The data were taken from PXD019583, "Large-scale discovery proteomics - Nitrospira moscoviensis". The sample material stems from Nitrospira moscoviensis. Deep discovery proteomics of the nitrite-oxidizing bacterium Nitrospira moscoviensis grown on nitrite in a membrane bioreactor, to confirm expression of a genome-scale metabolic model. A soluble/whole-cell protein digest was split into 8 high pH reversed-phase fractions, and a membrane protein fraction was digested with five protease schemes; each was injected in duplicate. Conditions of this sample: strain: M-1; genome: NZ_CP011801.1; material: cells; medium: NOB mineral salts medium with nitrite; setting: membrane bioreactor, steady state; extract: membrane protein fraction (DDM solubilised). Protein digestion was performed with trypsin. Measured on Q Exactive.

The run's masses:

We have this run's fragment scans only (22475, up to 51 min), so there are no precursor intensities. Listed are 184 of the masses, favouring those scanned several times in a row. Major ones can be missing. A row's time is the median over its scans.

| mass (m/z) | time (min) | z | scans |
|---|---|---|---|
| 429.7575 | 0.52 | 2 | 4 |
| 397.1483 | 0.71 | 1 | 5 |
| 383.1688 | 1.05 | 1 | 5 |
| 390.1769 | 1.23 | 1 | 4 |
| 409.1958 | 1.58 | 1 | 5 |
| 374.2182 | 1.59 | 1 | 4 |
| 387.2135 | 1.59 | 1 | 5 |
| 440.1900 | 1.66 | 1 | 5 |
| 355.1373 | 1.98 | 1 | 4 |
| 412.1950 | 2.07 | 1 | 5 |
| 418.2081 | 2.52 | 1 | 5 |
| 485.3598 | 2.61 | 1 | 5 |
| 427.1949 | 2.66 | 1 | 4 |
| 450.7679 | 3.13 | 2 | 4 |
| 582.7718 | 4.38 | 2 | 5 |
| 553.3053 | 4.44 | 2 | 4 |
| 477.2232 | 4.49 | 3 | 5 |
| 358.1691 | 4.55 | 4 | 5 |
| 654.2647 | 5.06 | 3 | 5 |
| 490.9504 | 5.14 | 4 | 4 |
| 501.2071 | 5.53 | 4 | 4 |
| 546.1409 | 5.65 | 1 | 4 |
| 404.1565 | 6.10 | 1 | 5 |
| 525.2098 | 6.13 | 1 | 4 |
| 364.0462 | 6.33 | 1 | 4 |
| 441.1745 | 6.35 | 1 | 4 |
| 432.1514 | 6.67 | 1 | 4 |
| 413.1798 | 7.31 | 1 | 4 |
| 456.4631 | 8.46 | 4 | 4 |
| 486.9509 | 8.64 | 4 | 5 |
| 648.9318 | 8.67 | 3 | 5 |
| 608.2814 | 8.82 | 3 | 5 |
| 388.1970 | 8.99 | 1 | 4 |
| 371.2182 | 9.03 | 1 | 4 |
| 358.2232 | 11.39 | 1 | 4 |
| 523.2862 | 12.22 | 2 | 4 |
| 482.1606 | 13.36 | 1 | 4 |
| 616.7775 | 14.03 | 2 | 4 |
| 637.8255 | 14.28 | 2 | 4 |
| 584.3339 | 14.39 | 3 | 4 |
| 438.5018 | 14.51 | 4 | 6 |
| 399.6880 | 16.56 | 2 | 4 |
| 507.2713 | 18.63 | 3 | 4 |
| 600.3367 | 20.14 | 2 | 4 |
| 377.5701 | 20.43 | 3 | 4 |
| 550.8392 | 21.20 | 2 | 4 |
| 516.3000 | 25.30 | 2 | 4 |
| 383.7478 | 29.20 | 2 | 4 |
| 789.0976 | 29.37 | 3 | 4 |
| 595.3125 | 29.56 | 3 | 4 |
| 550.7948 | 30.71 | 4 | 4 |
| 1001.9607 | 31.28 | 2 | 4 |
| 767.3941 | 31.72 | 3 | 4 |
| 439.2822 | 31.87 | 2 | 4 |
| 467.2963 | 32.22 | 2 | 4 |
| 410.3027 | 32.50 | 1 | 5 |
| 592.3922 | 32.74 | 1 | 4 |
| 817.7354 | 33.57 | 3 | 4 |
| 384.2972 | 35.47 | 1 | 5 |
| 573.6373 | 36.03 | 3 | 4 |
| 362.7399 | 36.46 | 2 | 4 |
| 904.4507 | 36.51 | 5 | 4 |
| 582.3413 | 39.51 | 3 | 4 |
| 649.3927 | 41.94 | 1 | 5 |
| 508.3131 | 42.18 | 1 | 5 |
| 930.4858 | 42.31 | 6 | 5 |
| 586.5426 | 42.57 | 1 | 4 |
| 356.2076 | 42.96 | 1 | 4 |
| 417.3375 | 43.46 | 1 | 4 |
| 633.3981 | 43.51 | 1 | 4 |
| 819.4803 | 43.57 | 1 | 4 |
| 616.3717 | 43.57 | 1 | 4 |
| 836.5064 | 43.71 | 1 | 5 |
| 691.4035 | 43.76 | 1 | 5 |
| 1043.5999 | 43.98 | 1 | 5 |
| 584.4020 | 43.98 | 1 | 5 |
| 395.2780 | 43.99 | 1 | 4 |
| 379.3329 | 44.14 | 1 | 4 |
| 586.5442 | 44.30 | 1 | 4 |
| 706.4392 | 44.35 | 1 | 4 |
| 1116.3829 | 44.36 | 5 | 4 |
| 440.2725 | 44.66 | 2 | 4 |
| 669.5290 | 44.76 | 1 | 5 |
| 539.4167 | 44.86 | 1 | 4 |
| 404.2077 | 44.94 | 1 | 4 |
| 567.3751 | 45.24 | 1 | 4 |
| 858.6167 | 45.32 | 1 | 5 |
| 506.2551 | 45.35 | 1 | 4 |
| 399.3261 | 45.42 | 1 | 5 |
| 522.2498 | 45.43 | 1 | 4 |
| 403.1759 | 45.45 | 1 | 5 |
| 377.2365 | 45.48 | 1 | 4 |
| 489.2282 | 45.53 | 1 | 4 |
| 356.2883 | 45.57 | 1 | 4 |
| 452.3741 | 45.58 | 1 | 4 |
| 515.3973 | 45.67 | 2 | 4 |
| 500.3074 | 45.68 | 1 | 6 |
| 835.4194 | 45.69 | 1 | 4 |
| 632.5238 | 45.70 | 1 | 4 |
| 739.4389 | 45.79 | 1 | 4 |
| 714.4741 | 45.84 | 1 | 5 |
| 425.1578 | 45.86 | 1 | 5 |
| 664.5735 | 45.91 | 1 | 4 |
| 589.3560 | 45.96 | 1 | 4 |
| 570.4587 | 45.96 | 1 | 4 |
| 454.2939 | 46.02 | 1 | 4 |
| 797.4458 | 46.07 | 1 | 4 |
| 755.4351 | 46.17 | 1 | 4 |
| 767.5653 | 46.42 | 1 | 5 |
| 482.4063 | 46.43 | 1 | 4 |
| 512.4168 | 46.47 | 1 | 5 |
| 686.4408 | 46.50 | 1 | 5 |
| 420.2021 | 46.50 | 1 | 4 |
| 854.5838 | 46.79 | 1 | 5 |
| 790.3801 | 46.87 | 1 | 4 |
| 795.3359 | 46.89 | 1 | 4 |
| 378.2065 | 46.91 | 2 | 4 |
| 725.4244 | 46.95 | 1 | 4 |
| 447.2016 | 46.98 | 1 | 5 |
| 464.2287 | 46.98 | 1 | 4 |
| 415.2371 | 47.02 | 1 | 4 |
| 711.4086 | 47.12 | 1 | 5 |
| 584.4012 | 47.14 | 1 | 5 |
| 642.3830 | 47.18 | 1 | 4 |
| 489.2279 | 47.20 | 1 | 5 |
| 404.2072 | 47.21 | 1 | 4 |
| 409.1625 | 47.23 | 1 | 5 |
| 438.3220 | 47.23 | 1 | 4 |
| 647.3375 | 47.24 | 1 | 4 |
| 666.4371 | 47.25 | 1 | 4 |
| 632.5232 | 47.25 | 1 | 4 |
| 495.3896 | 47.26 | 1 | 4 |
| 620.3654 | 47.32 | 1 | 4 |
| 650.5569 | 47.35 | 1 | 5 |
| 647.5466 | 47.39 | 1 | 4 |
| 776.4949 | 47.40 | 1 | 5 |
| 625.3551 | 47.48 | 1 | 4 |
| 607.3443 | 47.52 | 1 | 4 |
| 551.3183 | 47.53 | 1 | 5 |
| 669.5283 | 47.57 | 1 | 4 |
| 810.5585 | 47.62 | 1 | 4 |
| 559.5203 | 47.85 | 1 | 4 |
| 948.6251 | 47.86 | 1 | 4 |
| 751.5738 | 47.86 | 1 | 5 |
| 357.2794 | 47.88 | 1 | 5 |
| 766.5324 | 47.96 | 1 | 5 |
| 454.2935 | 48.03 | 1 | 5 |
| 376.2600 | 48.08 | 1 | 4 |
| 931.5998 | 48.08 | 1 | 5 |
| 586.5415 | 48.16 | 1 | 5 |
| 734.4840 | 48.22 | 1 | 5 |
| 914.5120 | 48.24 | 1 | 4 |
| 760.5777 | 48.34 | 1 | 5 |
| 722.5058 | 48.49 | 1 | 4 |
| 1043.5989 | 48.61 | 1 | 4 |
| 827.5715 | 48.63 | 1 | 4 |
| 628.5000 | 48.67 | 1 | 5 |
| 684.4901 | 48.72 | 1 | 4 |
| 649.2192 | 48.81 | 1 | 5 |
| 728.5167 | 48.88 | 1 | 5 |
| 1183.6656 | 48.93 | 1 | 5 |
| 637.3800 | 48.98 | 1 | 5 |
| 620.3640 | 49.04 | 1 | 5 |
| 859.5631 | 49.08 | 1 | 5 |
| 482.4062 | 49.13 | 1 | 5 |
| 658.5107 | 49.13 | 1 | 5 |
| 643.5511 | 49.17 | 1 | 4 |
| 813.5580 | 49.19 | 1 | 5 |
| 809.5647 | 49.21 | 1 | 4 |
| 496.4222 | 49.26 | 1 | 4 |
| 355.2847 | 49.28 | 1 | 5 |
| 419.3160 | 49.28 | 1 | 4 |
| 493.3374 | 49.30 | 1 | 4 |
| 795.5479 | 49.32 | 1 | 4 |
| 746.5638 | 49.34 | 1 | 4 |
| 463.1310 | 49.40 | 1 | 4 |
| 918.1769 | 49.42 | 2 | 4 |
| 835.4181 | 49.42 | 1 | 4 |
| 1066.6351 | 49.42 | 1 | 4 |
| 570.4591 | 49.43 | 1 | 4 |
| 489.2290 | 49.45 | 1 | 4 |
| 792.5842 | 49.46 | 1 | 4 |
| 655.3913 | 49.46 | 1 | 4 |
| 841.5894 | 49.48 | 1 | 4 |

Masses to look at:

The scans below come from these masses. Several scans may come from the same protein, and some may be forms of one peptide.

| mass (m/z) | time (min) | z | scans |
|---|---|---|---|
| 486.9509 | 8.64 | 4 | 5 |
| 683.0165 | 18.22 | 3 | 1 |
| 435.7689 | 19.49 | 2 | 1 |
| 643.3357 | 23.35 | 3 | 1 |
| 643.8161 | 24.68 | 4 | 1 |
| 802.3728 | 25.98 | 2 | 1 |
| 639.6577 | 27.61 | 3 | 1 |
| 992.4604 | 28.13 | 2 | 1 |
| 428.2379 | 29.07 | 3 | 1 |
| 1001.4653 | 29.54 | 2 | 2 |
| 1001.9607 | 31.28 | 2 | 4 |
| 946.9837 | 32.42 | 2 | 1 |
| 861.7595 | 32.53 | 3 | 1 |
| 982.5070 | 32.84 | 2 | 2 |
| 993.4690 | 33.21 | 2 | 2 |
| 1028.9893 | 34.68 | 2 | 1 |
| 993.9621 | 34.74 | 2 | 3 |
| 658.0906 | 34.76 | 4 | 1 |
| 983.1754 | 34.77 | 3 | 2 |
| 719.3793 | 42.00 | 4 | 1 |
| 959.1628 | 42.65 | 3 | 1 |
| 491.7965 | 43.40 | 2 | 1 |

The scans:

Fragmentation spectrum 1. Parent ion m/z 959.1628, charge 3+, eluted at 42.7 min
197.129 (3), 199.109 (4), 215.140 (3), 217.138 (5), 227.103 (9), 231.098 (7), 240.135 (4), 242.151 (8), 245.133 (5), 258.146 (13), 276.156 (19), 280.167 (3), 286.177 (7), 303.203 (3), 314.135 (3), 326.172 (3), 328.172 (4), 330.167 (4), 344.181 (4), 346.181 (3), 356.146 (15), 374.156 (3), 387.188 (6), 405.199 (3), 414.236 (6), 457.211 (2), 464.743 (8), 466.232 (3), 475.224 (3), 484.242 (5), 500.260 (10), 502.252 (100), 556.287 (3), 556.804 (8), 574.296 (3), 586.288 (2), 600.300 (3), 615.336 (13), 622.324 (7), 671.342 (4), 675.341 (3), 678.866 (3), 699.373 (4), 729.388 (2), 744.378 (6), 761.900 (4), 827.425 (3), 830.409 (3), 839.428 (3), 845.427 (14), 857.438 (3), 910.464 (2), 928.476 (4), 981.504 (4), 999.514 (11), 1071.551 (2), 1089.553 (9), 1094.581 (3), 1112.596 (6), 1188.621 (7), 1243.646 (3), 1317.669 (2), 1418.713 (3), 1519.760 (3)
Sequences that fit:
1. TALQN(deam)AASVAALMLTTEVMITEIPEEK (95%)
Source protein: Chaperonin GroEL (groEL, A0A0K2G9S5)
Fragment assignments: 276.156 [y2], 405.199 [y3], 502.252 [y4], 615.336 [y5], 744.378 [y6], 845.427 [y7], 1089.553 [y9], 1188.621 [y10], 1317.669 [y11], 1418.713 [y12], 1519.760 [y13], 286.177 [b3], 414.236 [b4], 600.300 [b6], 671.342 [b7], 857.438 [b9], 928.476 [b10], 999.514 [b11], 1112.596 [b12], 1243.646 [b13], 258.146 [y2-H2O], 387.188 [y3-H2O], 484.242 [y4-H2O], 827.425 [y7-H2O], 1071.551 [y9-H2O], 839.428 [b9-H2O], 910.464 [b10-H2O], 981.504 [b11-H2O], 1094.581 [b12-H2O], 197.129 [int(LT-H2O)], 199.109 [int(PE-CO)], 215.140 [int(LT)], 217.138 [int(LM-CO)], 227.103 [int(PE)], 231.098 [int(TE)], 242.151 [int(LQ)], 245.133 [int(LM)], 326.172 [int(ITE-H2O)], 328.172 [int(MLT-H2O)], 330.167 [int(TEV)], 344.181 [int(ITE)], 346.181 [int(MLT)], 356.146 [int(PEE)], 475.224 [int(MITE)]

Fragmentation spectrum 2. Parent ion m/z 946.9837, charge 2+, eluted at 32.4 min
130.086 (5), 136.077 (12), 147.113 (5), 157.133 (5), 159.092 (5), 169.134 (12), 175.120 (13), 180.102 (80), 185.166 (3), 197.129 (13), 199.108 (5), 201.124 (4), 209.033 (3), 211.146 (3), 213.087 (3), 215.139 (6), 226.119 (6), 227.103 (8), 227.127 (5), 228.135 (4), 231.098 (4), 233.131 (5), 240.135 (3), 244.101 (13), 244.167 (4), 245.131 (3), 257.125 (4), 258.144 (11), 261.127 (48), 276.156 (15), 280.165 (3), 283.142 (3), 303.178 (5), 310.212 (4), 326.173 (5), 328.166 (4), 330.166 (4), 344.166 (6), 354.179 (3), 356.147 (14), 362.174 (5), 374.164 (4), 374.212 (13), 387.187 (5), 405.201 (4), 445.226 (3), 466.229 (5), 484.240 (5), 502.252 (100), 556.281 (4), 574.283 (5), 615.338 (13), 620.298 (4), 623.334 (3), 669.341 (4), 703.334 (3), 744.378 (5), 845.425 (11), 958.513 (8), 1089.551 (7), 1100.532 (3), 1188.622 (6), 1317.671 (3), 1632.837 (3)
Against scan 1, the neutral mass is about 982.51 Da lighter. Recurring here: scan 1's y3, y4, y5, y6, y7, y9, y10 and y11. Moved by the same mass: scan 1's b13 to 261.127 (b2 here).
Sequences that fit:
1. LM(ox)LTTEVMITEIPEEK (99%)
Source protein: Chaperonin GroEL (groEL, A0A0K2G9S5)
Fragment assignments: 147.113 [y1], 276.156 [y2], 405.201 [y3], 502.252 [y4], 615.338 [y5], 744.378 [y6], 845.425 [y7], 958.513 [y8], 1089.551 [y9], 1188.622 [y10], 1317.671 [y11], 1632.837 [y14], 261.127 [b2], 374.212 [b3], 130.086 [y1-NH3], 258.144 [y2-H2O], 387.187 [y3-H2O], 484.240 [y4-H2O], 197.129 [b2-CH4SO], 310.212 [b3-CH4SO], 233.131 [a2], 199.108 [int(PE-CO)], 211.146 [int(IP)], 213.087 [int(TE-H2O)], 215.139 [int(LT)], 227.103 [int(PE)], 231.098 [int(TE)], 245.131 [int(MI)], 330.166 [int(TEV)], 344.166 [int(M(ox)LT-H2O)], 356.147 [int(PEE)], 362.174 [int(M(ox)LT)]

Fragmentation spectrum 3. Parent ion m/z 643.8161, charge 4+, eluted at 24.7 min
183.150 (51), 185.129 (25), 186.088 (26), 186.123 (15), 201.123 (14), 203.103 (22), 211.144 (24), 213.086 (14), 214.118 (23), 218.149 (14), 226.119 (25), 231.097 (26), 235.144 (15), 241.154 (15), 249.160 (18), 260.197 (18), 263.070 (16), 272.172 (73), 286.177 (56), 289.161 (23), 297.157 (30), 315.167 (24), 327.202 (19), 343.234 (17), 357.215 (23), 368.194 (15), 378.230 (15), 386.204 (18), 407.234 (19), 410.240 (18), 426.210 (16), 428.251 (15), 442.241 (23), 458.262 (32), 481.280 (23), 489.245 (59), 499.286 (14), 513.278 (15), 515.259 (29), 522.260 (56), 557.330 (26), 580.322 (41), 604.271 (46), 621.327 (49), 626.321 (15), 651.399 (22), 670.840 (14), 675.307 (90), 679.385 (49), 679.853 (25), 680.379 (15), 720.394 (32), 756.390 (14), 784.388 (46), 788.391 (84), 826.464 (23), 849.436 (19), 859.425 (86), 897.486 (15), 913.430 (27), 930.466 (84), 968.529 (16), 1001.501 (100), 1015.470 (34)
Sequences that fit:
1. VRADKNVNAGFN(deam)AATEEYVDM(ox)IK (90%)
Source protein: Chaperonin GroEL (groEL, A0A0K2G9S5)
Fragment assignments: 260.197 [y2], 407.234 [y3], 522.260 [y4], 621.327 [y5], 784.388 [y6], 913.430 [y7], 442.241 [b4], 897.486 [b8], 968.529 [b9], 513.278 [b10 2+], 679.853 [b13 2+], 343.234 [y3-CH4SO], 458.262 [y4-CH4SO], 557.330 [y5-CH4SO], 720.394 [y6-CH4SO], 849.436 [y7-CH4SO], 670.840 [b13-H2O 2+]

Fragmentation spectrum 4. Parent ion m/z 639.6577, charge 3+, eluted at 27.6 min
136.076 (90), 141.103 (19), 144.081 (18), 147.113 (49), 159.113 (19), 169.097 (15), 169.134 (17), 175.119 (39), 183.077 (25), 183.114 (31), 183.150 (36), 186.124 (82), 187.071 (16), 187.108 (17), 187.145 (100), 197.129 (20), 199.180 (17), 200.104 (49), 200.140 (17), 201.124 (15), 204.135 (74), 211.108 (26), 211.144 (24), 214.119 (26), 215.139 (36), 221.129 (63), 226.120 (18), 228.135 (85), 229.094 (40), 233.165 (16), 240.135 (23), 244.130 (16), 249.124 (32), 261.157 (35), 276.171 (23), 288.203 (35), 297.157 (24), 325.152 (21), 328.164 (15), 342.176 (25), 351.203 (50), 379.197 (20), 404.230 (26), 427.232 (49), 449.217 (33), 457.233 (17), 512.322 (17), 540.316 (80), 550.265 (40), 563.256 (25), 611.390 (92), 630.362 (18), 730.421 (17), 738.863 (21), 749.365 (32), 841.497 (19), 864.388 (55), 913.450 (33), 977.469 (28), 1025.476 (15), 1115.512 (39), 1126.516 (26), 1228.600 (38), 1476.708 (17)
Sequences that fit:
1. INNVTFLSDYRGADFGK (99%)
Source protein: Putative thiol peroxidase (Modular protein) (NITMOv2_1093, A0A0K2G9J1)
Fragment assignments: 147.113 [y1], 204.135 [y2], 351.203 [y3], 913.450 [y8], 457.233 [y8 2+], 1115.512 [y10], 1228.600 [y11], 1476.708 [y13], 738.863 [y13 2+], 228.135 [b2], 342.176 [b3], 186.124 [y2-H2O], 187.108 [y2-NH3], 211.108 [b2-NH3], 325.152 [b3-NH3], 200.140 [a2], 328.164 [int(NNV)], 136.076 [immonium Y]

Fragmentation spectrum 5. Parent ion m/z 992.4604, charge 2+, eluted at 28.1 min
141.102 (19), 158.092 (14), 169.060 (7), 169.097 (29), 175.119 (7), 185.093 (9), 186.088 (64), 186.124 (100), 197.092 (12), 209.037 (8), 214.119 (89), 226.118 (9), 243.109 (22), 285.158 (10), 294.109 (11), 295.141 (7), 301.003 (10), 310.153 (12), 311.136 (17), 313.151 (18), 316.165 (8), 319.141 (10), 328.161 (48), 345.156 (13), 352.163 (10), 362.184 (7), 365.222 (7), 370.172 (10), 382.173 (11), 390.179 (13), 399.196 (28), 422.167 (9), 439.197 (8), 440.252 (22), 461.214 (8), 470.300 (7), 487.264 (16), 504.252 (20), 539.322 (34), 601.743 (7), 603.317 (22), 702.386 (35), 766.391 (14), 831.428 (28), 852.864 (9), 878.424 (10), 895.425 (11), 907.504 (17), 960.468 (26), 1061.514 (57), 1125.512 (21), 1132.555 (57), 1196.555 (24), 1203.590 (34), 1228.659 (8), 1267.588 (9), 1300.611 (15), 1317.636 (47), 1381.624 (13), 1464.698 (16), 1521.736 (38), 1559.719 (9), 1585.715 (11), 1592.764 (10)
Sequences that fit:
1. NVNAGFNAATEEYVD(-h2o)M(ox)IK (90%)
Source protein: Chaperonin GroEL (groEL, A0A0K2G9S5)
Fragment assignments: 504.252 [y4], 603.317 [y5], 766.391 [y6], 895.425 [y7], 1125.512 [y9], 1196.555 [y10], 1267.588 [y11], 1585.715 [y14], 214.119 [b2], 328.161 [b3], 399.196 [b4], 960.468 [b10], 1381.624 [b13], 440.252 [y4-CH4SO], 539.322 [y5-CH4SO], 702.386 [y6-CH4SO], 831.428 [y7-CH4SO], 1061.514 [y9-CH4SO], 1132.555 [y10-CH4SO], 1203.590 [y11-CH4SO], 1317.636 [y12-CH4SO], 1464.698 [y13-CH4SO], 1592.764 [y15-CH4SO], 197.092 [b2-NH3], 310.153 [b3-H2O], 311.136 [b3-NH3], 382.173 [b4-NH3], 439.197 [b5-NH3], 186.124 [a2], 243.109 [int(NAG)], 285.158 [int(VNA)], 319.141 [int(GFN)], 390.179 [int(NAGF)]

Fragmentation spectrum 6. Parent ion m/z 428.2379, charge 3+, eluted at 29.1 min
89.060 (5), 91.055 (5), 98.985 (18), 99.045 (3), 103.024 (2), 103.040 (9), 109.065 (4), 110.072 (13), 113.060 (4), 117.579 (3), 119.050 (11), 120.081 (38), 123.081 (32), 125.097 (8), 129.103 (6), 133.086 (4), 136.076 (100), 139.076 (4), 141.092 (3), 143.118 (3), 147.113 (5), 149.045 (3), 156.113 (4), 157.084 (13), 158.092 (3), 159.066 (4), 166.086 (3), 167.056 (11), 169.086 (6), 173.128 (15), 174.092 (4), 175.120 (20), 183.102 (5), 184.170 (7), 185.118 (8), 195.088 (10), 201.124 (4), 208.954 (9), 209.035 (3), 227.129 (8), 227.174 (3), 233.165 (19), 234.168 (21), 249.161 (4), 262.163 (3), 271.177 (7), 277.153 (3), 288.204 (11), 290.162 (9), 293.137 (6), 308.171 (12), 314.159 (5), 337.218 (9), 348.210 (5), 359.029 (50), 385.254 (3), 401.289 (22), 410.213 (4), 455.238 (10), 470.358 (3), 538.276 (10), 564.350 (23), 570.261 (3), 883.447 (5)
Sequences that fit:
1. HGLFTYYLLR (99%)
Source protein: Peptidase C14 caspase domain-containing protein (NITMOv2_3684, A0A0K2GGK9)
Fragment assignments: 175.120 [y1], 288.204 [y2], 401.289 [y3], 564.350 [y4], 195.088 [b2], 308.171 [b3], 455.238 [b4], 158.092 [y1-NH3], 271.177 [y2-NH3], 290.162 [b3-H2O], 538.276 [b5-H2O], 227.174 [int(LL)], 249.161 [int(YL-CO)], 277.153 [int(YL)], 110.072 [immonium H], 120.081 [immonium F], 136.076 [immonium Y]

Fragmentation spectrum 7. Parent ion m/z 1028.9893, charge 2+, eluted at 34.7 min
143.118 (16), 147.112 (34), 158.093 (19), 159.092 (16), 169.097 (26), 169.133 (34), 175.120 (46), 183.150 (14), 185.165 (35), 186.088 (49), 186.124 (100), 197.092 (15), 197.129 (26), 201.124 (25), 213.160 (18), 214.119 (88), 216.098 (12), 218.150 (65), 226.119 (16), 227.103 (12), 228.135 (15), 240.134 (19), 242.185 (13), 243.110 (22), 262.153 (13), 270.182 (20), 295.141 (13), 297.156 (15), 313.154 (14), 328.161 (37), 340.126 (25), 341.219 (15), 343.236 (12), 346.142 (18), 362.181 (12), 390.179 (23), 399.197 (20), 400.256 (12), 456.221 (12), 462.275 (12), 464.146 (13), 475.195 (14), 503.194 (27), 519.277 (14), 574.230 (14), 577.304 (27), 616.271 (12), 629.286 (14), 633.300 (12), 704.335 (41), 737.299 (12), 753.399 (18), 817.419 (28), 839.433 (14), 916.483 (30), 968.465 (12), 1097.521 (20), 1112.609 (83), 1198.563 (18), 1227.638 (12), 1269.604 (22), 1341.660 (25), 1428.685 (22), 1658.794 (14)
Compared with scan 5, the neutral mass is about 73.06 Da heavier. Shared peaks include that scan's b2, b3 and b4. Shifted by that mass: that scan's y4 to 577.304 (y5 here), y6 to 839.433 (y7 here), y9 to 1198.563 (y10 here), y10 to 1269.604 (y11 here).
Sequences that fit:
1. NVNAGFNAATEEYVDMIKA (99%)
Source protein: Chaperonin GroEL (groEL, A0A0K2G9S5)
Fragment assignments: 218.150 [y2], 462.275 [y4], 577.304 [y5], 839.433 [y7], 1097.521 [y9], 1198.563 [y10], 1269.604 [y11], 214.119 [b2], 328.161 [b3], 399.197 [b4], 456.221 [b5], 201.124 [y2-NH3], 197.092 [b2-NH3], 186.124 [a2], 243.110 [int(NAG)], 346.142 [int(VDM)], 390.179 [int(NAGF)]

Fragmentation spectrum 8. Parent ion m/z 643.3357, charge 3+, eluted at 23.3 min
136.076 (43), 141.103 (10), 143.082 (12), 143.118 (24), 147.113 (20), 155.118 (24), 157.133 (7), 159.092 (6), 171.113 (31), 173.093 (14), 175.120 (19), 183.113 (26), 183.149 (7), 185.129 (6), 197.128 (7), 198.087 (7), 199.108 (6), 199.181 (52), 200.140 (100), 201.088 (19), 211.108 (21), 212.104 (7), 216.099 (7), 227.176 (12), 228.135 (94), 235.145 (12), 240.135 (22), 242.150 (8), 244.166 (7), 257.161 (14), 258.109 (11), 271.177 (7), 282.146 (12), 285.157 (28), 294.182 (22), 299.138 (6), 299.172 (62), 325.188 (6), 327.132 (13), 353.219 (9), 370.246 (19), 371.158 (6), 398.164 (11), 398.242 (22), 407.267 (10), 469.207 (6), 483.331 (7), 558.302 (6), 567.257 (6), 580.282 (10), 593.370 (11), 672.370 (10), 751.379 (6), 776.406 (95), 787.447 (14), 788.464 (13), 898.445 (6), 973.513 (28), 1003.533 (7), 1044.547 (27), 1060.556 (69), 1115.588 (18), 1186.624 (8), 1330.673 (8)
Sequences that fit:
1. NLAVAEGSAAAGEGHSVLFK (99%)
Source protein: Putative thiol peroxidase (Modular protein) (NITMOv2_1093, A0A0K2G9J1)
Fragment assignments: 147.113 [y1], 294.182 [y2], 407.267 [y3], 593.370 [y5], 787.447 [y7], 973.513 [y9], 1044.547 [y10], 1115.588 [y11], 558.302 [y11 2+], 1186.624 [y12], 1330.673 [y14], 228.135 [b2], 299.172 [b3], 398.242 [b4], 211.108 [b2-NH3], 282.146 [b3-NH3], 200.140 [a2], 271.177 [a3], 370.246 [a4], 198.087 [int(GSA-H2O)], 216.099 [int(GSA)], 242.150 [int(AVA)], 258.109 [int(AEG)]

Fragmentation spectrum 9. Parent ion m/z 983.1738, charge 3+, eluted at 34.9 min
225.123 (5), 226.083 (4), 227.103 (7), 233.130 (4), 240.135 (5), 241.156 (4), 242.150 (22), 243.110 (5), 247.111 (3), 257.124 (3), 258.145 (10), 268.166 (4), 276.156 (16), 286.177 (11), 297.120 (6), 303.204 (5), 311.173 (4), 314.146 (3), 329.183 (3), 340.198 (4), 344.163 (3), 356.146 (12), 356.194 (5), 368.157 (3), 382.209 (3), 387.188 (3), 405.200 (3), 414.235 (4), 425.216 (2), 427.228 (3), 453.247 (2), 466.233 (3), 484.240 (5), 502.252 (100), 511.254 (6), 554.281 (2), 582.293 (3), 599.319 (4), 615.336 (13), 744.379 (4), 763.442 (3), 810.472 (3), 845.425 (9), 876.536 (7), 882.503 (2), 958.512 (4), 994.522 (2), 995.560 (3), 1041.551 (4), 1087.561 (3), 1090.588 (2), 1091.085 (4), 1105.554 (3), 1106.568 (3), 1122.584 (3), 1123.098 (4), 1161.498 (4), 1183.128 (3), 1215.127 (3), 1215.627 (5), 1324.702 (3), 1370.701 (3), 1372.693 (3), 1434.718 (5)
Sequences that fit: unknown

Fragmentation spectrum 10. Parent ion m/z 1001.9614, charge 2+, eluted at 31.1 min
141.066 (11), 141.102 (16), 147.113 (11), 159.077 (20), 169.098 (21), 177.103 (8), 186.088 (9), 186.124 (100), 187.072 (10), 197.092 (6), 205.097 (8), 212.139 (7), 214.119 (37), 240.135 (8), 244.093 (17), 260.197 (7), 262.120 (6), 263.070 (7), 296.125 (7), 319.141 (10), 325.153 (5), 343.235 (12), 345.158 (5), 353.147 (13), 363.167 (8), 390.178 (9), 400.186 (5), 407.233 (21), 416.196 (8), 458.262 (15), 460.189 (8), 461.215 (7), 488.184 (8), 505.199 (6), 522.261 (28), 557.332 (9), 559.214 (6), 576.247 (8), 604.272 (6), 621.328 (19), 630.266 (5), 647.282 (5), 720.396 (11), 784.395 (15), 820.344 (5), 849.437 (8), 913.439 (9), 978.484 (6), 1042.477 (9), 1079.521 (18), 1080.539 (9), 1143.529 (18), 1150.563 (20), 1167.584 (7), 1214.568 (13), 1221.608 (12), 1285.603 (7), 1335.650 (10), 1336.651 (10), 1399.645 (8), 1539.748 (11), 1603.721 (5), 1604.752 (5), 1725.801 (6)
Against scan 3, the neutral mass is about 569.33 Da lighter. Shared peaks include that scan's y2, y3, y4, y5, y6 and y7.
Sequences that fit:
1. NVN(deam)AGFNAATEEYVDM(ox)IK (95%)
Source protein: Chaperonin GroEL (groEL, A0A0K2G9S5)
Fragment assignments: 147.113 [y1], 260.197 [y2], 407.233 [y3], 522.261 [y4], 621.328 [y5], 784.395 [y6], 913.439 [y7], 1042.477 [y8], 1143.529 [y9], 1214.568 [y10], 1285.603 [y11], 1399.645 [y12], 1603.721 [y14], 214.119 [b2], 400.186 [b4], 604.272 [b6], 343.235 [y3-CH4SO], 458.262 [y4-CH4SO], 557.332 [y5-CH4SO], 720.396 [y6-CH4SO], 849.437 [y7-CH4SO], 978.484 [y8-CH4SO], 1079.521 [y9-CH4SO], 1150.563 [y10-CH4SO], 1221.608 [y11-CH4SO], 1335.650 [y12-CH4SO], 1725.801 [y16-CH4SO], 197.092 [b2-NH3], 186.124 [a2], 159.077 [int(N(deam)A-CO)], 177.103 [int(GF-CO)], 186.088 [int(NA)], 187.072 [int(N(deam)A)], 205.097 [int(GF)], 244.093 [int(N(deam)AG)], 262.120 [int(FN)], 263.070 [int(DM(ox))], 319.141 [int(GFN)], 390.178 [int(AGFN)], 1336.651 [y12-CH4SO isotope]

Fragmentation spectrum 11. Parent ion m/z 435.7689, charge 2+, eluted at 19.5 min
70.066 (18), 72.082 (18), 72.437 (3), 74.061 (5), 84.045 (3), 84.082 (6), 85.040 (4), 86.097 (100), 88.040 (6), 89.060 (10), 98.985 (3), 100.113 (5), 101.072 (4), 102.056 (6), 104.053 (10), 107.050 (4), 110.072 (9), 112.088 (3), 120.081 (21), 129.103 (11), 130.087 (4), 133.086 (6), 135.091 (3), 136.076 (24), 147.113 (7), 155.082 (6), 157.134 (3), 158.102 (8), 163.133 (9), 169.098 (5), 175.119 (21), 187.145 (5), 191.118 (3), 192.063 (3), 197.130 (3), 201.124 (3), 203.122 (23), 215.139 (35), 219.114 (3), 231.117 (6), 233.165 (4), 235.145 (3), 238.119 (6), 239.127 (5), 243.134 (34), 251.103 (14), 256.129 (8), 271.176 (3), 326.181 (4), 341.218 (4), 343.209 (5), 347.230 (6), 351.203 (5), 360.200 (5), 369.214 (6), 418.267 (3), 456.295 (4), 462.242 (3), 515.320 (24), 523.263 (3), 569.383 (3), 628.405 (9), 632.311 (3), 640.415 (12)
Sequences that fit:
1. LEIPASIK (99%)
Source protein: Peptidase C14 caspase domain-containing protein (NITMOv2_3684, A0A0K2GGK9)
Fragment assignments: 147.113 [y1], 347.230 [y3], 418.267 [y4], 515.320 [y5], 628.405 [y6], 243.134 [b2], 129.103 [y1-H2O], 130.087 [y1-NH3], 201.124 [y4-NH3 2+], 215.139 [a2], 238.119 [int(PAS-H2O)], 256.129 [int(PAS)], 369.214 [int(IPAS)], 70.066 [immonium P], 84.045 [immonium E-H2O], 84.082 [immonium K-NH3], 86.097 [immonium L/I], 102.056 [immonium E]

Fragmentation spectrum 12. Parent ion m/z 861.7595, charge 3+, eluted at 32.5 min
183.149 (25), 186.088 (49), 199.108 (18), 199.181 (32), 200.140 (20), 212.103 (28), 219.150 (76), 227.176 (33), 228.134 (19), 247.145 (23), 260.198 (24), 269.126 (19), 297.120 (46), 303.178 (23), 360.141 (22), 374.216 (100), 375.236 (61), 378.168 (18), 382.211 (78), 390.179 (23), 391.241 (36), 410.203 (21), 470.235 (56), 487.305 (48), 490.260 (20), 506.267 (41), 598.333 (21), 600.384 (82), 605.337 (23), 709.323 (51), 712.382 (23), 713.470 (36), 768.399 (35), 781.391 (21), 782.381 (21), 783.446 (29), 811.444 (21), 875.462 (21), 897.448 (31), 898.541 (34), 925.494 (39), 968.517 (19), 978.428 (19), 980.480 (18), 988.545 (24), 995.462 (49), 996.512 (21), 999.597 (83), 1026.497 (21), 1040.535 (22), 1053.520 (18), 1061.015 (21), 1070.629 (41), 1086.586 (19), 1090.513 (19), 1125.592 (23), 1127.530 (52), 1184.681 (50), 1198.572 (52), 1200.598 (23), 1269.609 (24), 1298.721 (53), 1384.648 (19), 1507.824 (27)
Sequences that fit:
1. (fo)-VRADKNVNAGFNAATEEYVDMIK (65%)
2. VRADK(fo)NVNAGFNAATEEYVDMIK (15%)
Source protein: Chaperonin GroEL (groEL, A0A0K2G9S5), if the peptide is right
Fragment assignments, taking the likeliest candidate: 260.198 [y2], 391.241 [y3], 506.267 [y4], 605.337 [y5], 768.399 [y6], 897.448 [y7], 1026.497 [y8], 1127.530 [y9], 1198.572 [y10], 1269.609 [y11], 470.235 [b4], 598.333 [b5], 712.382 [b6], 811.444 [b7], 925.494 [b8], 996.512 [b9], 1200.598 [b11], 374.216 [y3-NH3], 490.260 [b9-NH3 2+], 783.446 [a7], 360.141 [int(TEE)], 378.168 [int(YVD)], 390.179 [int(NAGF)]

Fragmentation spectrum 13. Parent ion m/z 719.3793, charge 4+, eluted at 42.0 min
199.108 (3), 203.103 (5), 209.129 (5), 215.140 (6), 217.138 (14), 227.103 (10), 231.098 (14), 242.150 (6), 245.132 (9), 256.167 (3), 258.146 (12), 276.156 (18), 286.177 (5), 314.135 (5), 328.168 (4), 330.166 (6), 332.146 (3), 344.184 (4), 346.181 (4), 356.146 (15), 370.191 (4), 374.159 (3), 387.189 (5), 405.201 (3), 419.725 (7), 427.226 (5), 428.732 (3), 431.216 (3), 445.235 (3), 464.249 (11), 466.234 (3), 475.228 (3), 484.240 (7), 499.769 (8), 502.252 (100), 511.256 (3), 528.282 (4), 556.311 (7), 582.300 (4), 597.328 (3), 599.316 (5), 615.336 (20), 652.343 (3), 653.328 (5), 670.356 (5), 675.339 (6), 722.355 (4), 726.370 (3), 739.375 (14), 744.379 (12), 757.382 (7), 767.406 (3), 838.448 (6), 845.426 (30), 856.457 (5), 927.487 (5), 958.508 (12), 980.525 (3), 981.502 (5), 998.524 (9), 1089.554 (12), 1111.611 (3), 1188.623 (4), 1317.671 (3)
Against scan 1, the neutral mass is about 0.98 Da lighter. Recurring here: that scan's y3, y4, y5, y6, y7, y9, y10 and y11. Shifted by that mass: scan 1's b6 to 599.316, b7 to 670.356, b9 to 856.457, b10 to 927.487, b11 to 998.524.
Sequences that fit:
1. TALQNAASVAALMLTTEVMITEIPEEK (99%)
Source protein: Chaperonin GroEL (groEL, A0A0K2G9S5)
Fragment assignments: 276.156 [y2], 405.201 [y3], 203.103 [y3 2+], 502.252 [y4], 615.336 [y5], 744.379 [y6], 845.426 [y7], 958.508 [y8], 1089.554 [y9], 1188.623 [y10], 1317.671 [y11], 286.177 [b3], 528.282 [b5], 599.316 [b6], 670.356 [b7], 757.382 [b8], 856.457 [b9], 927.487 [b10], 998.524 [b11], 1111.611 [b12], 258.146 [y2-H2O], 387.189 [y3-H2O], 484.240 [y4-H2O], 597.328 [y5-H2O], 726.370 [y6-H2O], 511.256 [b5-NH3], 652.343 [b7-H2O], 653.328 [b7-NH3], 739.375 [b8-H2O], 838.448 [b9-H2O], 980.525 [b11-H2O], 981.502 [b11-NH3], 199.108 [int(PE-CO)], 215.140 [int(LT)], 217.138 [int(LM-CO)], 227.103 [int(PE)], 231.098 [int(TE)], 242.150 [int(LQ)], 245.132 [int(LM)], 256.167 [int(AAL)], 314.135 [int(TTE-H2O)], 328.168 [int(MLT-H2O)], 330.166 [int(TEV)], 332.146 [int(TTE)], 344.184 [int(ITE)], 346.181 [int(MLT)], 356.146 [int(PEE)], 431.216 [int(TTEV)]

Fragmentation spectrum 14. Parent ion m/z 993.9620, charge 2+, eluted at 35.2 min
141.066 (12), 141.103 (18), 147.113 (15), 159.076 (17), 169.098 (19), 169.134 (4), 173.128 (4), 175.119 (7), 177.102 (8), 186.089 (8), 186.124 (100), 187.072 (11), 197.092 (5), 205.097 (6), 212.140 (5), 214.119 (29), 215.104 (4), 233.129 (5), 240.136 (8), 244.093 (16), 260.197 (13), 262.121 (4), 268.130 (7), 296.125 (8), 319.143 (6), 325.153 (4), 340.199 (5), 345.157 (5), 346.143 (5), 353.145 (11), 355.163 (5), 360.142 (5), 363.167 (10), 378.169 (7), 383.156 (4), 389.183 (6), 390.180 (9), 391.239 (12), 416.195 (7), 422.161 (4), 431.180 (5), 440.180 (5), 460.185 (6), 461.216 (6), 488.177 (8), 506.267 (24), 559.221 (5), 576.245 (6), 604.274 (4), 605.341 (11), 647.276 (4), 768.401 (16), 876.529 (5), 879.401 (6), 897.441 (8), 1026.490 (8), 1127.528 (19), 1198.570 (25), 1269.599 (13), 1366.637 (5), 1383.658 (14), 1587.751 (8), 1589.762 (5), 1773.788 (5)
Relative to scan 10, this peptide measures about 16.00 Da lighter. The peaks in common include that scan's b2, b6, y1 and y2. Shifted by that mass: scan 10's y3 to 391.239, y4 to 506.267, y5 to 605.341, y6 to 768.401, y7 to 897.441.
Sequences that fit:
1. NVN(deam)AGFNAATEEYVDMIK (90%)
Source protein: Chaperonin GroEL (groEL, A0A0K2G9S5)
Fragment assignments: 147.113 [y1], 260.197 [y2], 391.239 [y3], 506.267 [y4], 605.341 [y5], 768.401 [y6], 897.441 [y7], 1026.490 [y8], 1127.528 [y9], 1198.570 [y10], 1269.599 [y11], 1383.658 [y12], 1587.751 [y14], 1773.788 [y16], 214.119 [b2], 604.274 [b6], 1366.637 [y12-NH3], 197.092 [b2-NH3], 383.156 [b4-NH3], 440.180 [b5-NH3], 186.124 [a2], 159.076 [int(N(deam)A-CO)], 177.102 [int(GF-CO)], 186.089 [int(NA)], 187.072 [int(N(deam)A)], 205.097 [int(GF)], 215.104 [int(VN(deam))], 244.093 [int(N(deam)AG)], 262.121 [int(FN)], 319.143 [int(GFN)], 346.143 [int(VDM)], 360.142 [int(TEE)], 378.169 [int(YVD)], 390.180 [int(AGFN)], 431.180 [int(ATEE)]

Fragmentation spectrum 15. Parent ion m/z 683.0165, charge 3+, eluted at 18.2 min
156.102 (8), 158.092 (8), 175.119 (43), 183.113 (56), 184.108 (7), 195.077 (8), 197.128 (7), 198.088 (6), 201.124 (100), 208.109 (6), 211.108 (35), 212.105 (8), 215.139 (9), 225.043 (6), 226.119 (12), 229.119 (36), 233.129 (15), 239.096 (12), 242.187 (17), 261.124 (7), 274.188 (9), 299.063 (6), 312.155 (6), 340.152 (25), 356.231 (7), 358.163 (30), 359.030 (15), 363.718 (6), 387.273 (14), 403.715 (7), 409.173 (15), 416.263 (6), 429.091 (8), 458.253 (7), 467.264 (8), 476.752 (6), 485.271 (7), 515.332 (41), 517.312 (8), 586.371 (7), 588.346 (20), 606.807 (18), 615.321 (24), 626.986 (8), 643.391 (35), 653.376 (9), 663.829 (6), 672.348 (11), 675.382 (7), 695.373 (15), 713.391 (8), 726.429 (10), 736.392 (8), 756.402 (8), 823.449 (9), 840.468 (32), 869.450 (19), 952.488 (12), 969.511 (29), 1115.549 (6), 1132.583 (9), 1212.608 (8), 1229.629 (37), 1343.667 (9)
Sequences that fit: unassigned

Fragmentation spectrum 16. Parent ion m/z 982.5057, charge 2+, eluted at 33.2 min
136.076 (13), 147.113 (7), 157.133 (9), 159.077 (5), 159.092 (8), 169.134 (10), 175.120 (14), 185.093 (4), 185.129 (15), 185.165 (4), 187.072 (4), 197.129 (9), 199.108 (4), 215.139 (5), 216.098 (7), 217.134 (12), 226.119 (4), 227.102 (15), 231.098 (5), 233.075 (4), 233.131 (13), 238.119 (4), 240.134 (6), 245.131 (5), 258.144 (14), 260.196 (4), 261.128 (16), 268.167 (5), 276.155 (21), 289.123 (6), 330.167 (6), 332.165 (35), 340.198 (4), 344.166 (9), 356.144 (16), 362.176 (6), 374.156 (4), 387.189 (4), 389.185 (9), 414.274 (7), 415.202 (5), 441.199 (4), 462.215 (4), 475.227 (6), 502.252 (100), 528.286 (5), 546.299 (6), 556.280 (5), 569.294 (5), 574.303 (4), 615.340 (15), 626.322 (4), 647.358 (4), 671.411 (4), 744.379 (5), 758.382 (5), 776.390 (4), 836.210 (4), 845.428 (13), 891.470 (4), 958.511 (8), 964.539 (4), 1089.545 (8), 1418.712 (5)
Relative to scan 2, this peptide measures about 71.04 Da heavier. Recurring here: scan 2's y1, y2, y4, y5, y6, y7, y8 and y9. Shifted by that mass: scan 2's b2 to 332.165 (b3 here).
Sequences that fit:
1. ALM(ox)LTTEVMITEIPEEK (99%)
Source protein: Chaperonin GroEL (groEL, A0A0K2G9S5)
Fragment assignments: 147.113 [y1], 276.155 [y2], 502.252 [y4], 615.340 [y5], 744.379 [y6], 845.428 [y7], 958.511 [y8], 1089.545 [y9], 1418.712 [y12], 185.129 [b2], 332.165 [b3], 546.299 [b5], 776.390 [b7], 258.144 [y2-H2O], 387.189 [y3-H2O], 268.167 [b3-CH4SO], 528.286 [b5-H2O], 758.382 [b7-H2O], 157.133 [a2], 197.129 [int(LT-H2O)], 199.108 [int(PE-CO)], 215.139 [int(LT)], 227.102 [int(PE)], 231.098 [int(TE)], 233.131 [int(LM(ox)-CO)], 245.131 [int(MI)], 261.128 [int(LM(ox))], 330.167 [int(TEV)], 344.166 [int(M(ox)LT-H2O)], 356.144 [int(PEE)], 362.176 [int(M(ox)LT)], 475.227 [int(MITE)]

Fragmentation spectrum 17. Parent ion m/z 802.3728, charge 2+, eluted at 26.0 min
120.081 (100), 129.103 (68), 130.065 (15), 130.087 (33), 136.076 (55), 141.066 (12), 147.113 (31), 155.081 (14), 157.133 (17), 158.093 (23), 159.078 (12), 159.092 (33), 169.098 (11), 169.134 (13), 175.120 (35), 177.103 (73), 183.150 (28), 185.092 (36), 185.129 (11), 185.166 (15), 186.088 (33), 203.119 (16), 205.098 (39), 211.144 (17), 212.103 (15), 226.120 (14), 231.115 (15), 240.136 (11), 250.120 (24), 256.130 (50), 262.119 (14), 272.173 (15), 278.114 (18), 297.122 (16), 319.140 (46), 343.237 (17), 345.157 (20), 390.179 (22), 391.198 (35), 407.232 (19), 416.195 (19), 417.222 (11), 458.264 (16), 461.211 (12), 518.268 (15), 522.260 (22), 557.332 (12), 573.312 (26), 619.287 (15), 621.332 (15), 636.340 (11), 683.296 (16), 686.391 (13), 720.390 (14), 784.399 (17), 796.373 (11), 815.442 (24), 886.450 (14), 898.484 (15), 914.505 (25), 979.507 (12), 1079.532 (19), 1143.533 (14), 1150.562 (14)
Against scan 10, this peptide measures about 399.18 Da lighter. Shared peaks include scan 10's y1, y3, y4, y5, y6 and y9. Moved by the same mass: that scan's b6 to 205.098 (b2 here).
Sequences that fit:
1. GFNAATEEYVDM(ox)IK (99%)
Source protein: Chaperonin GroEL (groEL, A0A0K2G9S5)
Fragment assignments: 147.113 [y1], 407.232 [y3], 522.260 [y4], 621.332 [y5], 784.399 [y6], 1143.533 [y9], 205.098 [b2], 319.140 [b3], 390.179 [b4], 461.211 [b5], 129.103 [y1-H2O], 130.087 [y1-NH3], 343.237 [y3-CH4SO], 458.264 [y4-CH4SO], 557.332 [y5-CH4SO], 720.390 [y6-CH4SO], 1079.532 [y9-CH4SO], 1150.562 [y10-CH4SO], 177.103 [a2], 120.081 [immonium F], 136.076 [immonium Y]

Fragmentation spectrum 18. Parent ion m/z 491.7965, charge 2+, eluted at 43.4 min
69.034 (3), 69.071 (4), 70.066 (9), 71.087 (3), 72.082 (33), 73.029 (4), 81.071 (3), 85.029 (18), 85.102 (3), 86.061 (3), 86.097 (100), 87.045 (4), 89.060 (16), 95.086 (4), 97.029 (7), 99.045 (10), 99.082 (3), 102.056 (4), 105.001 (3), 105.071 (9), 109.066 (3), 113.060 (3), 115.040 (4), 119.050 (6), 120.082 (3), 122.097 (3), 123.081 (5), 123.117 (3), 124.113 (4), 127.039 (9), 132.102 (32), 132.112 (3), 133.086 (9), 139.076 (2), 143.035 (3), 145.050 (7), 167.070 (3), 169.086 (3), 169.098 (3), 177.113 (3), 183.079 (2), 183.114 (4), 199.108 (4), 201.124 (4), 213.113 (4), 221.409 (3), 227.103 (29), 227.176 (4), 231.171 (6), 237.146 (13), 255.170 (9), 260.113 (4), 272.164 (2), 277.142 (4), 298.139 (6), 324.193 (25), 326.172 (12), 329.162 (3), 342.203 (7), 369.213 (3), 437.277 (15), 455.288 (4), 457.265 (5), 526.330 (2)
Sequences that fit: no reliable match

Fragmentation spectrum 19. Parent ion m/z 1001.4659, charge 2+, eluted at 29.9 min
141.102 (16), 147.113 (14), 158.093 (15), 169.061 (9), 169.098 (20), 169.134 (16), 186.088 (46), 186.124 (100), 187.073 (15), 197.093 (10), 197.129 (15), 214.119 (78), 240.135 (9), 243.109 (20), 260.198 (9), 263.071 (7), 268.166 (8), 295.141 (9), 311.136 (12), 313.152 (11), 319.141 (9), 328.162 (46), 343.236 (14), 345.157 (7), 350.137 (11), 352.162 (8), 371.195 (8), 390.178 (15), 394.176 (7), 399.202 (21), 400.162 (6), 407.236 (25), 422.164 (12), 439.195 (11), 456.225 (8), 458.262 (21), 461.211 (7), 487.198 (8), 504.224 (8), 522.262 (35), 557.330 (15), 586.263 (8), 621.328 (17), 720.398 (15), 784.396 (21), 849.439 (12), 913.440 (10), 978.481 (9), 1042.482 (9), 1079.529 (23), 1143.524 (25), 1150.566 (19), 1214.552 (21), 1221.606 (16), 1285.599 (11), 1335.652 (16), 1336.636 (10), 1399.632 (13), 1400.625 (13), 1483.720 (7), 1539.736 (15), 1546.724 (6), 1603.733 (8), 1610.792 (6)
Compared with scan 10, this peptide measures about 0.99 Da lighter. The peaks in common include scan 10's y6, y7, y8, y9, y10, y11, y12 and y14. Moved by the same mass: scan 10's b4 to 399.202.
Sequences that fit:
1. NVNAGFNAATEEYVDM(ox)IK (99%)
Source protein: Chaperonin GroEL (groEL, A0A0K2G9S5)
Fragment assignments: 147.113 [y1], 260.198 [y2], 407.236 [y3], 522.262 [y4], 621.328 [y5], 784.396 [y6], 913.440 [y7], 1042.482 [y8], 1143.524 [y9], 1214.552 [y10], 1285.599 [y11], 1399.632 [y12], 1546.724 [y13], 1603.733 [y14], 214.119 [b2], 328.162 [b3], 399.202 [b4], 456.225 [b5], 343.236 [y3-CH4SO], 458.262 [y4-CH4SO], 557.330 [y5-CH4SO], 720.398 [y6-CH4SO], 849.439 [y7-CH4SO], 978.481 [y8-CH4SO], 1079.529 [y9-CH4SO], 1150.566 [y10-CH4SO], 1221.606 [y11-CH4SO], 1335.652 [y12-CH4SO], 1539.736 [y14-CH4SO], 197.093 [b2-NH3], 311.136 [b3-NH3], 439.195 [b5-NH3], 586.263 [b6-NH3], 186.124 [a2], 158.093 [int(NA-CO)], 186.088 [int(NA)], 243.109 [int(NAG)], 263.071 [int(DM(ox))], 319.141 [int(GFN)], 390.178 [int(NAGF)], 1400.625 [y12 isotope]

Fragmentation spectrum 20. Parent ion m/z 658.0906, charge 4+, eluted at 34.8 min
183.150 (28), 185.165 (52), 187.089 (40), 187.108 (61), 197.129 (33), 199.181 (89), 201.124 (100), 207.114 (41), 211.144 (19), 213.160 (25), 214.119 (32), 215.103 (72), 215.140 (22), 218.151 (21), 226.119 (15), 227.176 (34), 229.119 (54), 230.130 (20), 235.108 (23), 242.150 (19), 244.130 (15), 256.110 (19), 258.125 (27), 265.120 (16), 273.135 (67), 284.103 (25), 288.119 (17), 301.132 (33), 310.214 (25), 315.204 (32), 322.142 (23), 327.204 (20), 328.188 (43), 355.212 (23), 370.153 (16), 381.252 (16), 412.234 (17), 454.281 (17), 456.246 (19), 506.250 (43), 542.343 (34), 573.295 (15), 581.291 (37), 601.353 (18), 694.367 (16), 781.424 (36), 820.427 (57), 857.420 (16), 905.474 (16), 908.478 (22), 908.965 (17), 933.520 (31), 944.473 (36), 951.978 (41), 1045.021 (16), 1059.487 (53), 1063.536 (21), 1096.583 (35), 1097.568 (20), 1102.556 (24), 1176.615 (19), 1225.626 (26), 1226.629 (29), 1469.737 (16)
Sequences that fit:
1. VDLVNWSFSIDKEYLYDRAPAK (99%)
Source protein: Peptidase C14 caspase domain-containing protein (NITMOv2_3684, A0A0K2GGK9)
Fragment assignments: 218.151 [y2], 315.204 [y3], 542.343 [y5], 820.427 [y7], 933.520 [y8], 1096.583 [y9], 1225.626 [y10], 908.478 [y15 2+], 1045.021 [y17 2+], 215.103 [b2], 328.188 [b3], 201.124 [y2-NH3], 187.108 [a2], 322.142 [int(SFS)], 327.204 [int(LVN)], 1226.629 [y10 isotope]

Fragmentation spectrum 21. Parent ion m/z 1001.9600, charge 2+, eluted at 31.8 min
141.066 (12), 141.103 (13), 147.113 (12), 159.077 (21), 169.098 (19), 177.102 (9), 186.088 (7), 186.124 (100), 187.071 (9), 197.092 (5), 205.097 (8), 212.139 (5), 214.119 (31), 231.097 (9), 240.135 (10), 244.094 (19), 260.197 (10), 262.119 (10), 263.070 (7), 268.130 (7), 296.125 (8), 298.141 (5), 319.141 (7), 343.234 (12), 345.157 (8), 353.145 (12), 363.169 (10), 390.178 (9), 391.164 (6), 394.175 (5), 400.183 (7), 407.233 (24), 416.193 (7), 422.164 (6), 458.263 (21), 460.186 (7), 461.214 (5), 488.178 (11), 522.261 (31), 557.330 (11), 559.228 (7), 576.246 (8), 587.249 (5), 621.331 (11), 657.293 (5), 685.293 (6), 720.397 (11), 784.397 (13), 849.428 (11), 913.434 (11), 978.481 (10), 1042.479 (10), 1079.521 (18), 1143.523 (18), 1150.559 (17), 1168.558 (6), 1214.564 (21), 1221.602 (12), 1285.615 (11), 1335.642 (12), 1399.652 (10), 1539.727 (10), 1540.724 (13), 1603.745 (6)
Same precursor as scan 10. Recurring here: that scan's y5, y6, y7, y8, y9, y10, y12 and y14.
Sequences that fit:
1. NVN(deam)AGFNAATEEYVDM(ox)IK (95%)
Source protein: Chaperonin GroEL (groEL, A0A0K2G9S5)
Fragment assignments: 147.113 [y1], 260.197 [y2], 407.233 [y3], 522.261 [y4], 621.331 [y5], 784.397 [y6], 913.434 [y7], 1042.479 [y8], 1143.523 [y9], 1214.564 [y10], 1399.652 [y12], 1603.745 [y14], 214.119 [b2], 400.183 [b4], 343.234 [y3-CH4SO], 458.263 [y4-CH4SO], 557.330 [y5-CH4SO], 720.397 [y6-CH4SO], 978.481 [y8-CH4SO], 1079.521 [y9-CH4SO], 1150.559 [y10-CH4SO], 1221.602 [y11-CH4SO], 1335.642 [y12-CH4SO], 1539.727 [y14-CH4SO], 197.092 [b2-NH3], 587.249 [b6-NH3], 186.124 [a2], 159.077 [int(N(deam)A-CO)], 177.102 [int(GF-CO)], 186.088 [int(NA)], 187.071 [int(N(deam)A)], 205.097 [int(GF)], 231.097 [int(TE)], 244.094 [int(N(deam)AG)], 262.119 [int(FN)], 263.070 [int(DM(ox))], 319.141 [int(GFN)], 390.178 [int(AGFN)], 391.164 [int(N(deam)AGF)], 1540.724 [y14-CH4SO isotope]

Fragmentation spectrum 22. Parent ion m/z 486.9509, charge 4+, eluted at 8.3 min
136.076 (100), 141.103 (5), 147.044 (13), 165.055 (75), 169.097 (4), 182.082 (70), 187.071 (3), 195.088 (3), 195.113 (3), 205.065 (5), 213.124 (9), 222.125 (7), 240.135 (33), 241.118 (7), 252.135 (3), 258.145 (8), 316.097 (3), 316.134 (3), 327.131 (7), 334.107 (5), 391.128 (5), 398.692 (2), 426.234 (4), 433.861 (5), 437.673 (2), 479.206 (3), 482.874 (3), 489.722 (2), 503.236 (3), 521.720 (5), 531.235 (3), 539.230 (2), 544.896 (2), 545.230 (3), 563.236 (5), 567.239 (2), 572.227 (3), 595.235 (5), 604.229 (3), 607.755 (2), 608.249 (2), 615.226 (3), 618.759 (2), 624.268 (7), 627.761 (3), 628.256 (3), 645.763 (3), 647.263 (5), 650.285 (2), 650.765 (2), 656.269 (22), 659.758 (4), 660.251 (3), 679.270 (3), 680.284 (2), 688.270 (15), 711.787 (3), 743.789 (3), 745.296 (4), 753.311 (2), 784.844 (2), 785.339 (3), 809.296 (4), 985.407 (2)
Sequences that fit:
1. KEPAM(ox)GGHGHSHGM(ox)EGMY (75%)
2. KEPAM(ox)GGHGHSHGMEGM(ox)Y (10%)
Source protein: Chaperonin GroEL (groEL, A0A0K2G9S5)
Fragment assignments, taking the likeliest candidate: 182.082 [y1], 258.145 [b2], 426.234 [b4], 650.285 [b13 2+], 433.861 [b13 3+], 482.874 [b14 3+], 544.896 [b16 3+], 240.135 [b2-H2O], 241.118 [b2-NH3], 169.097 [b3-H2O 2+], 187.071 [int(EG)], 195.088 [int(GH)], 205.065 [int(M(ox)G)], 316.097 [int(GM(ox)E-H2O)], 316.134 [int(PAM(ox))], 334.107 [int(GM(ox)E)], 391.128 [int(GM(ox)EG)], 567.239 [int(PAM(ox)GGH)], 136.076 [immonium Y], 545.230 [b16 3+ isotope]

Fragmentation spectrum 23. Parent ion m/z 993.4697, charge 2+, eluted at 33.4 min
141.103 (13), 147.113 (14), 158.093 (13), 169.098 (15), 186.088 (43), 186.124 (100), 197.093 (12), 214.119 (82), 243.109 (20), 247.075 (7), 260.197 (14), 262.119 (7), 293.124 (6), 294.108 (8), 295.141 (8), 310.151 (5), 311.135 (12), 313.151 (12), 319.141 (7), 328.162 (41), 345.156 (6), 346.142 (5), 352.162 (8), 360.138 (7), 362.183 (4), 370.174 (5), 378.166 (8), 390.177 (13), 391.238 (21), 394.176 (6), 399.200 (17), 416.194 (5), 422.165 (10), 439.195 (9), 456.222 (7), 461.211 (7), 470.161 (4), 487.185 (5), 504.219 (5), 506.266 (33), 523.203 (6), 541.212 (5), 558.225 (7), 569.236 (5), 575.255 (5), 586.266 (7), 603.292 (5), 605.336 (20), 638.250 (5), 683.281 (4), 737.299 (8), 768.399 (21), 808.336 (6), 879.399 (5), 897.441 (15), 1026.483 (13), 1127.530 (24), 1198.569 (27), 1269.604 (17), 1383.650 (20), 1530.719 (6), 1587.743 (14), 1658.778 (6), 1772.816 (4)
Compared with scan 14, this peptide measures about 0.98 Da lighter. The peaks in common include scan 14's y6, y7, y8, y9, y10, y11, y12 and y14. Moved by the same mass: that scan's b6 to 603.292, y16 to 1772.816.
Sequences that fit:
1. NVNAGFNAATEEYVDMIK (99%)
Source protein: Chaperonin GroEL (groEL, A0A0K2G9S5)
Fragment assignments: 147.113 [y1], 260.197 [y2], 391.238 [y3], 506.266 [y4], 605.336 [y5], 768.399 [y6], 897.441 [y7], 1026.483 [y8], 1127.530 [y9], 1198.569 [y10], 1269.604 [y11], 1383.650 [y12], 1530.719 [y13], 1587.743 [y14], 1658.778 [y15], 1772.816 [y16], 214.119 [b2], 328.162 [b3], 399.200 [b4], 456.222 [b5], 603.292 [b6], 197.093 [b2-NH3], 310.151 [b3-H2O], 311.135 [b3-NH3], 439.195 [b5-NH3], 586.266 [b6-NH3], 186.124 [a2], 158.093 [int(NA-CO)], 186.088 [int(NA)], 243.109 [int(NAG)], 247.075 [int(DM)], 262.119 [int(FN)], 319.141 [int(GFN)], 346.142 [int(VDM)], 360.138 [int(TEE)], 378.166 [int(YVD)], 390.177 [int(NAGF)], 523.203 [int(TEEY)]

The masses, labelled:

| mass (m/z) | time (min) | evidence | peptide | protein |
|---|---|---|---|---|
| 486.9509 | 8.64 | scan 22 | KEPAM(ox)GGHGHSHGM(ox)EGMY (site uncertain) | groEL |
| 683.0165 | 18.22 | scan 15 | no label | - |
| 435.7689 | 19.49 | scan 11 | LEIPASIK | Peptidase C14 caspase domain-containing protein (A0A0K2GGK9) |
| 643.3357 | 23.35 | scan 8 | NLAVAEGSAAAGEGHSVLFK | Putative thiol peroxidase (Modular protein) (A0A0K2G9J1) |
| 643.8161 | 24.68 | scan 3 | VRADKNVNAGFN(deam)AATEEYVDM(ox)IK | groEL |
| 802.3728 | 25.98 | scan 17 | GFNAATEEYVDM(ox)IK | groEL |
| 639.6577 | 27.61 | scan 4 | INNVTFLSDYRGADFGK | Putative thiol peroxidase (Modular protein) (A0A0K2G9J1) |
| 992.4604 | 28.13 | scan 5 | NVNAGFNAATEEYVD(-h2o)M(ox)IK | groEL |
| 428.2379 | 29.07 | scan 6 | HGLFTYYLLR | Peptidase C14 caspase domain-containing protein (A0A0K2GGK9) |
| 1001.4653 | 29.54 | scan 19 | NVNAGFNAATEEYVDM(ox)IK | groEL |
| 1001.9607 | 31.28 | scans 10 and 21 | NVN(deam)AGFNAATEEYVDM(ox)IK | groEL |
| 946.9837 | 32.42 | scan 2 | LM(ox)LTTEVMITEIPEEK | groEL |
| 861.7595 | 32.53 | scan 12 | (fo)-VRADKNVNAGFNAATEEYVDMIK (uncertain) | groEL, if the peptide is right |
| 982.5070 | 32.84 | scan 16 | ALM(ox)LTTEVMITEIPEEK | groEL |
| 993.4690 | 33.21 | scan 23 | NVNAGFNAATEEYVDMIK | groEL |
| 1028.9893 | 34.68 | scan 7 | NVNAGFNAATEEYVDMIKA | groEL |
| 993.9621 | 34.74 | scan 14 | NVN(deam)AGFNAATEEYVDMIK | groEL |
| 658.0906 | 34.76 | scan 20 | VDLVNWSFSIDKEYLYDRAPAK | Peptidase C14 caspase domain-containing protein (A0A0K2GGK9) |
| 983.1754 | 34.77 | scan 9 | no label | - |
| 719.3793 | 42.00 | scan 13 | TALQNAASVAALMLTTEVMITEIPEEK | groEL |
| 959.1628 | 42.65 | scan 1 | TALQN(deam)AASVAALMLTTEVMITEIPEEK | groEL |
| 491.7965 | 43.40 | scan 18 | no label | - |

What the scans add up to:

- Scans 1, 2, 3, 5, 7, 10, 13, 14, 16, 17, 19, 21, 22 and 23: 8 peptides of Chaperonin GroEL (groEL, A0A0K2G9S5). These scans cover residues 467-490 and 501-545 of its 545 residues. Scan 12 may belong here too.
- Scans 4 and 8: 2 peptides of Putative thiol peroxidase (Modular protein) (NITMOv2_1093, A0A0K2G9J1). These scans cover residues 36-55 and 150-166 of its 220 residues.
- Scans 6, 11 and 20: 3 peptides of Peptidase C14 caspase domain-containing protein (NITMOv2_3684, A0A0K2GGK9). These scans cover residues 52-59, 114-135 and 551-560 of its 630 residues.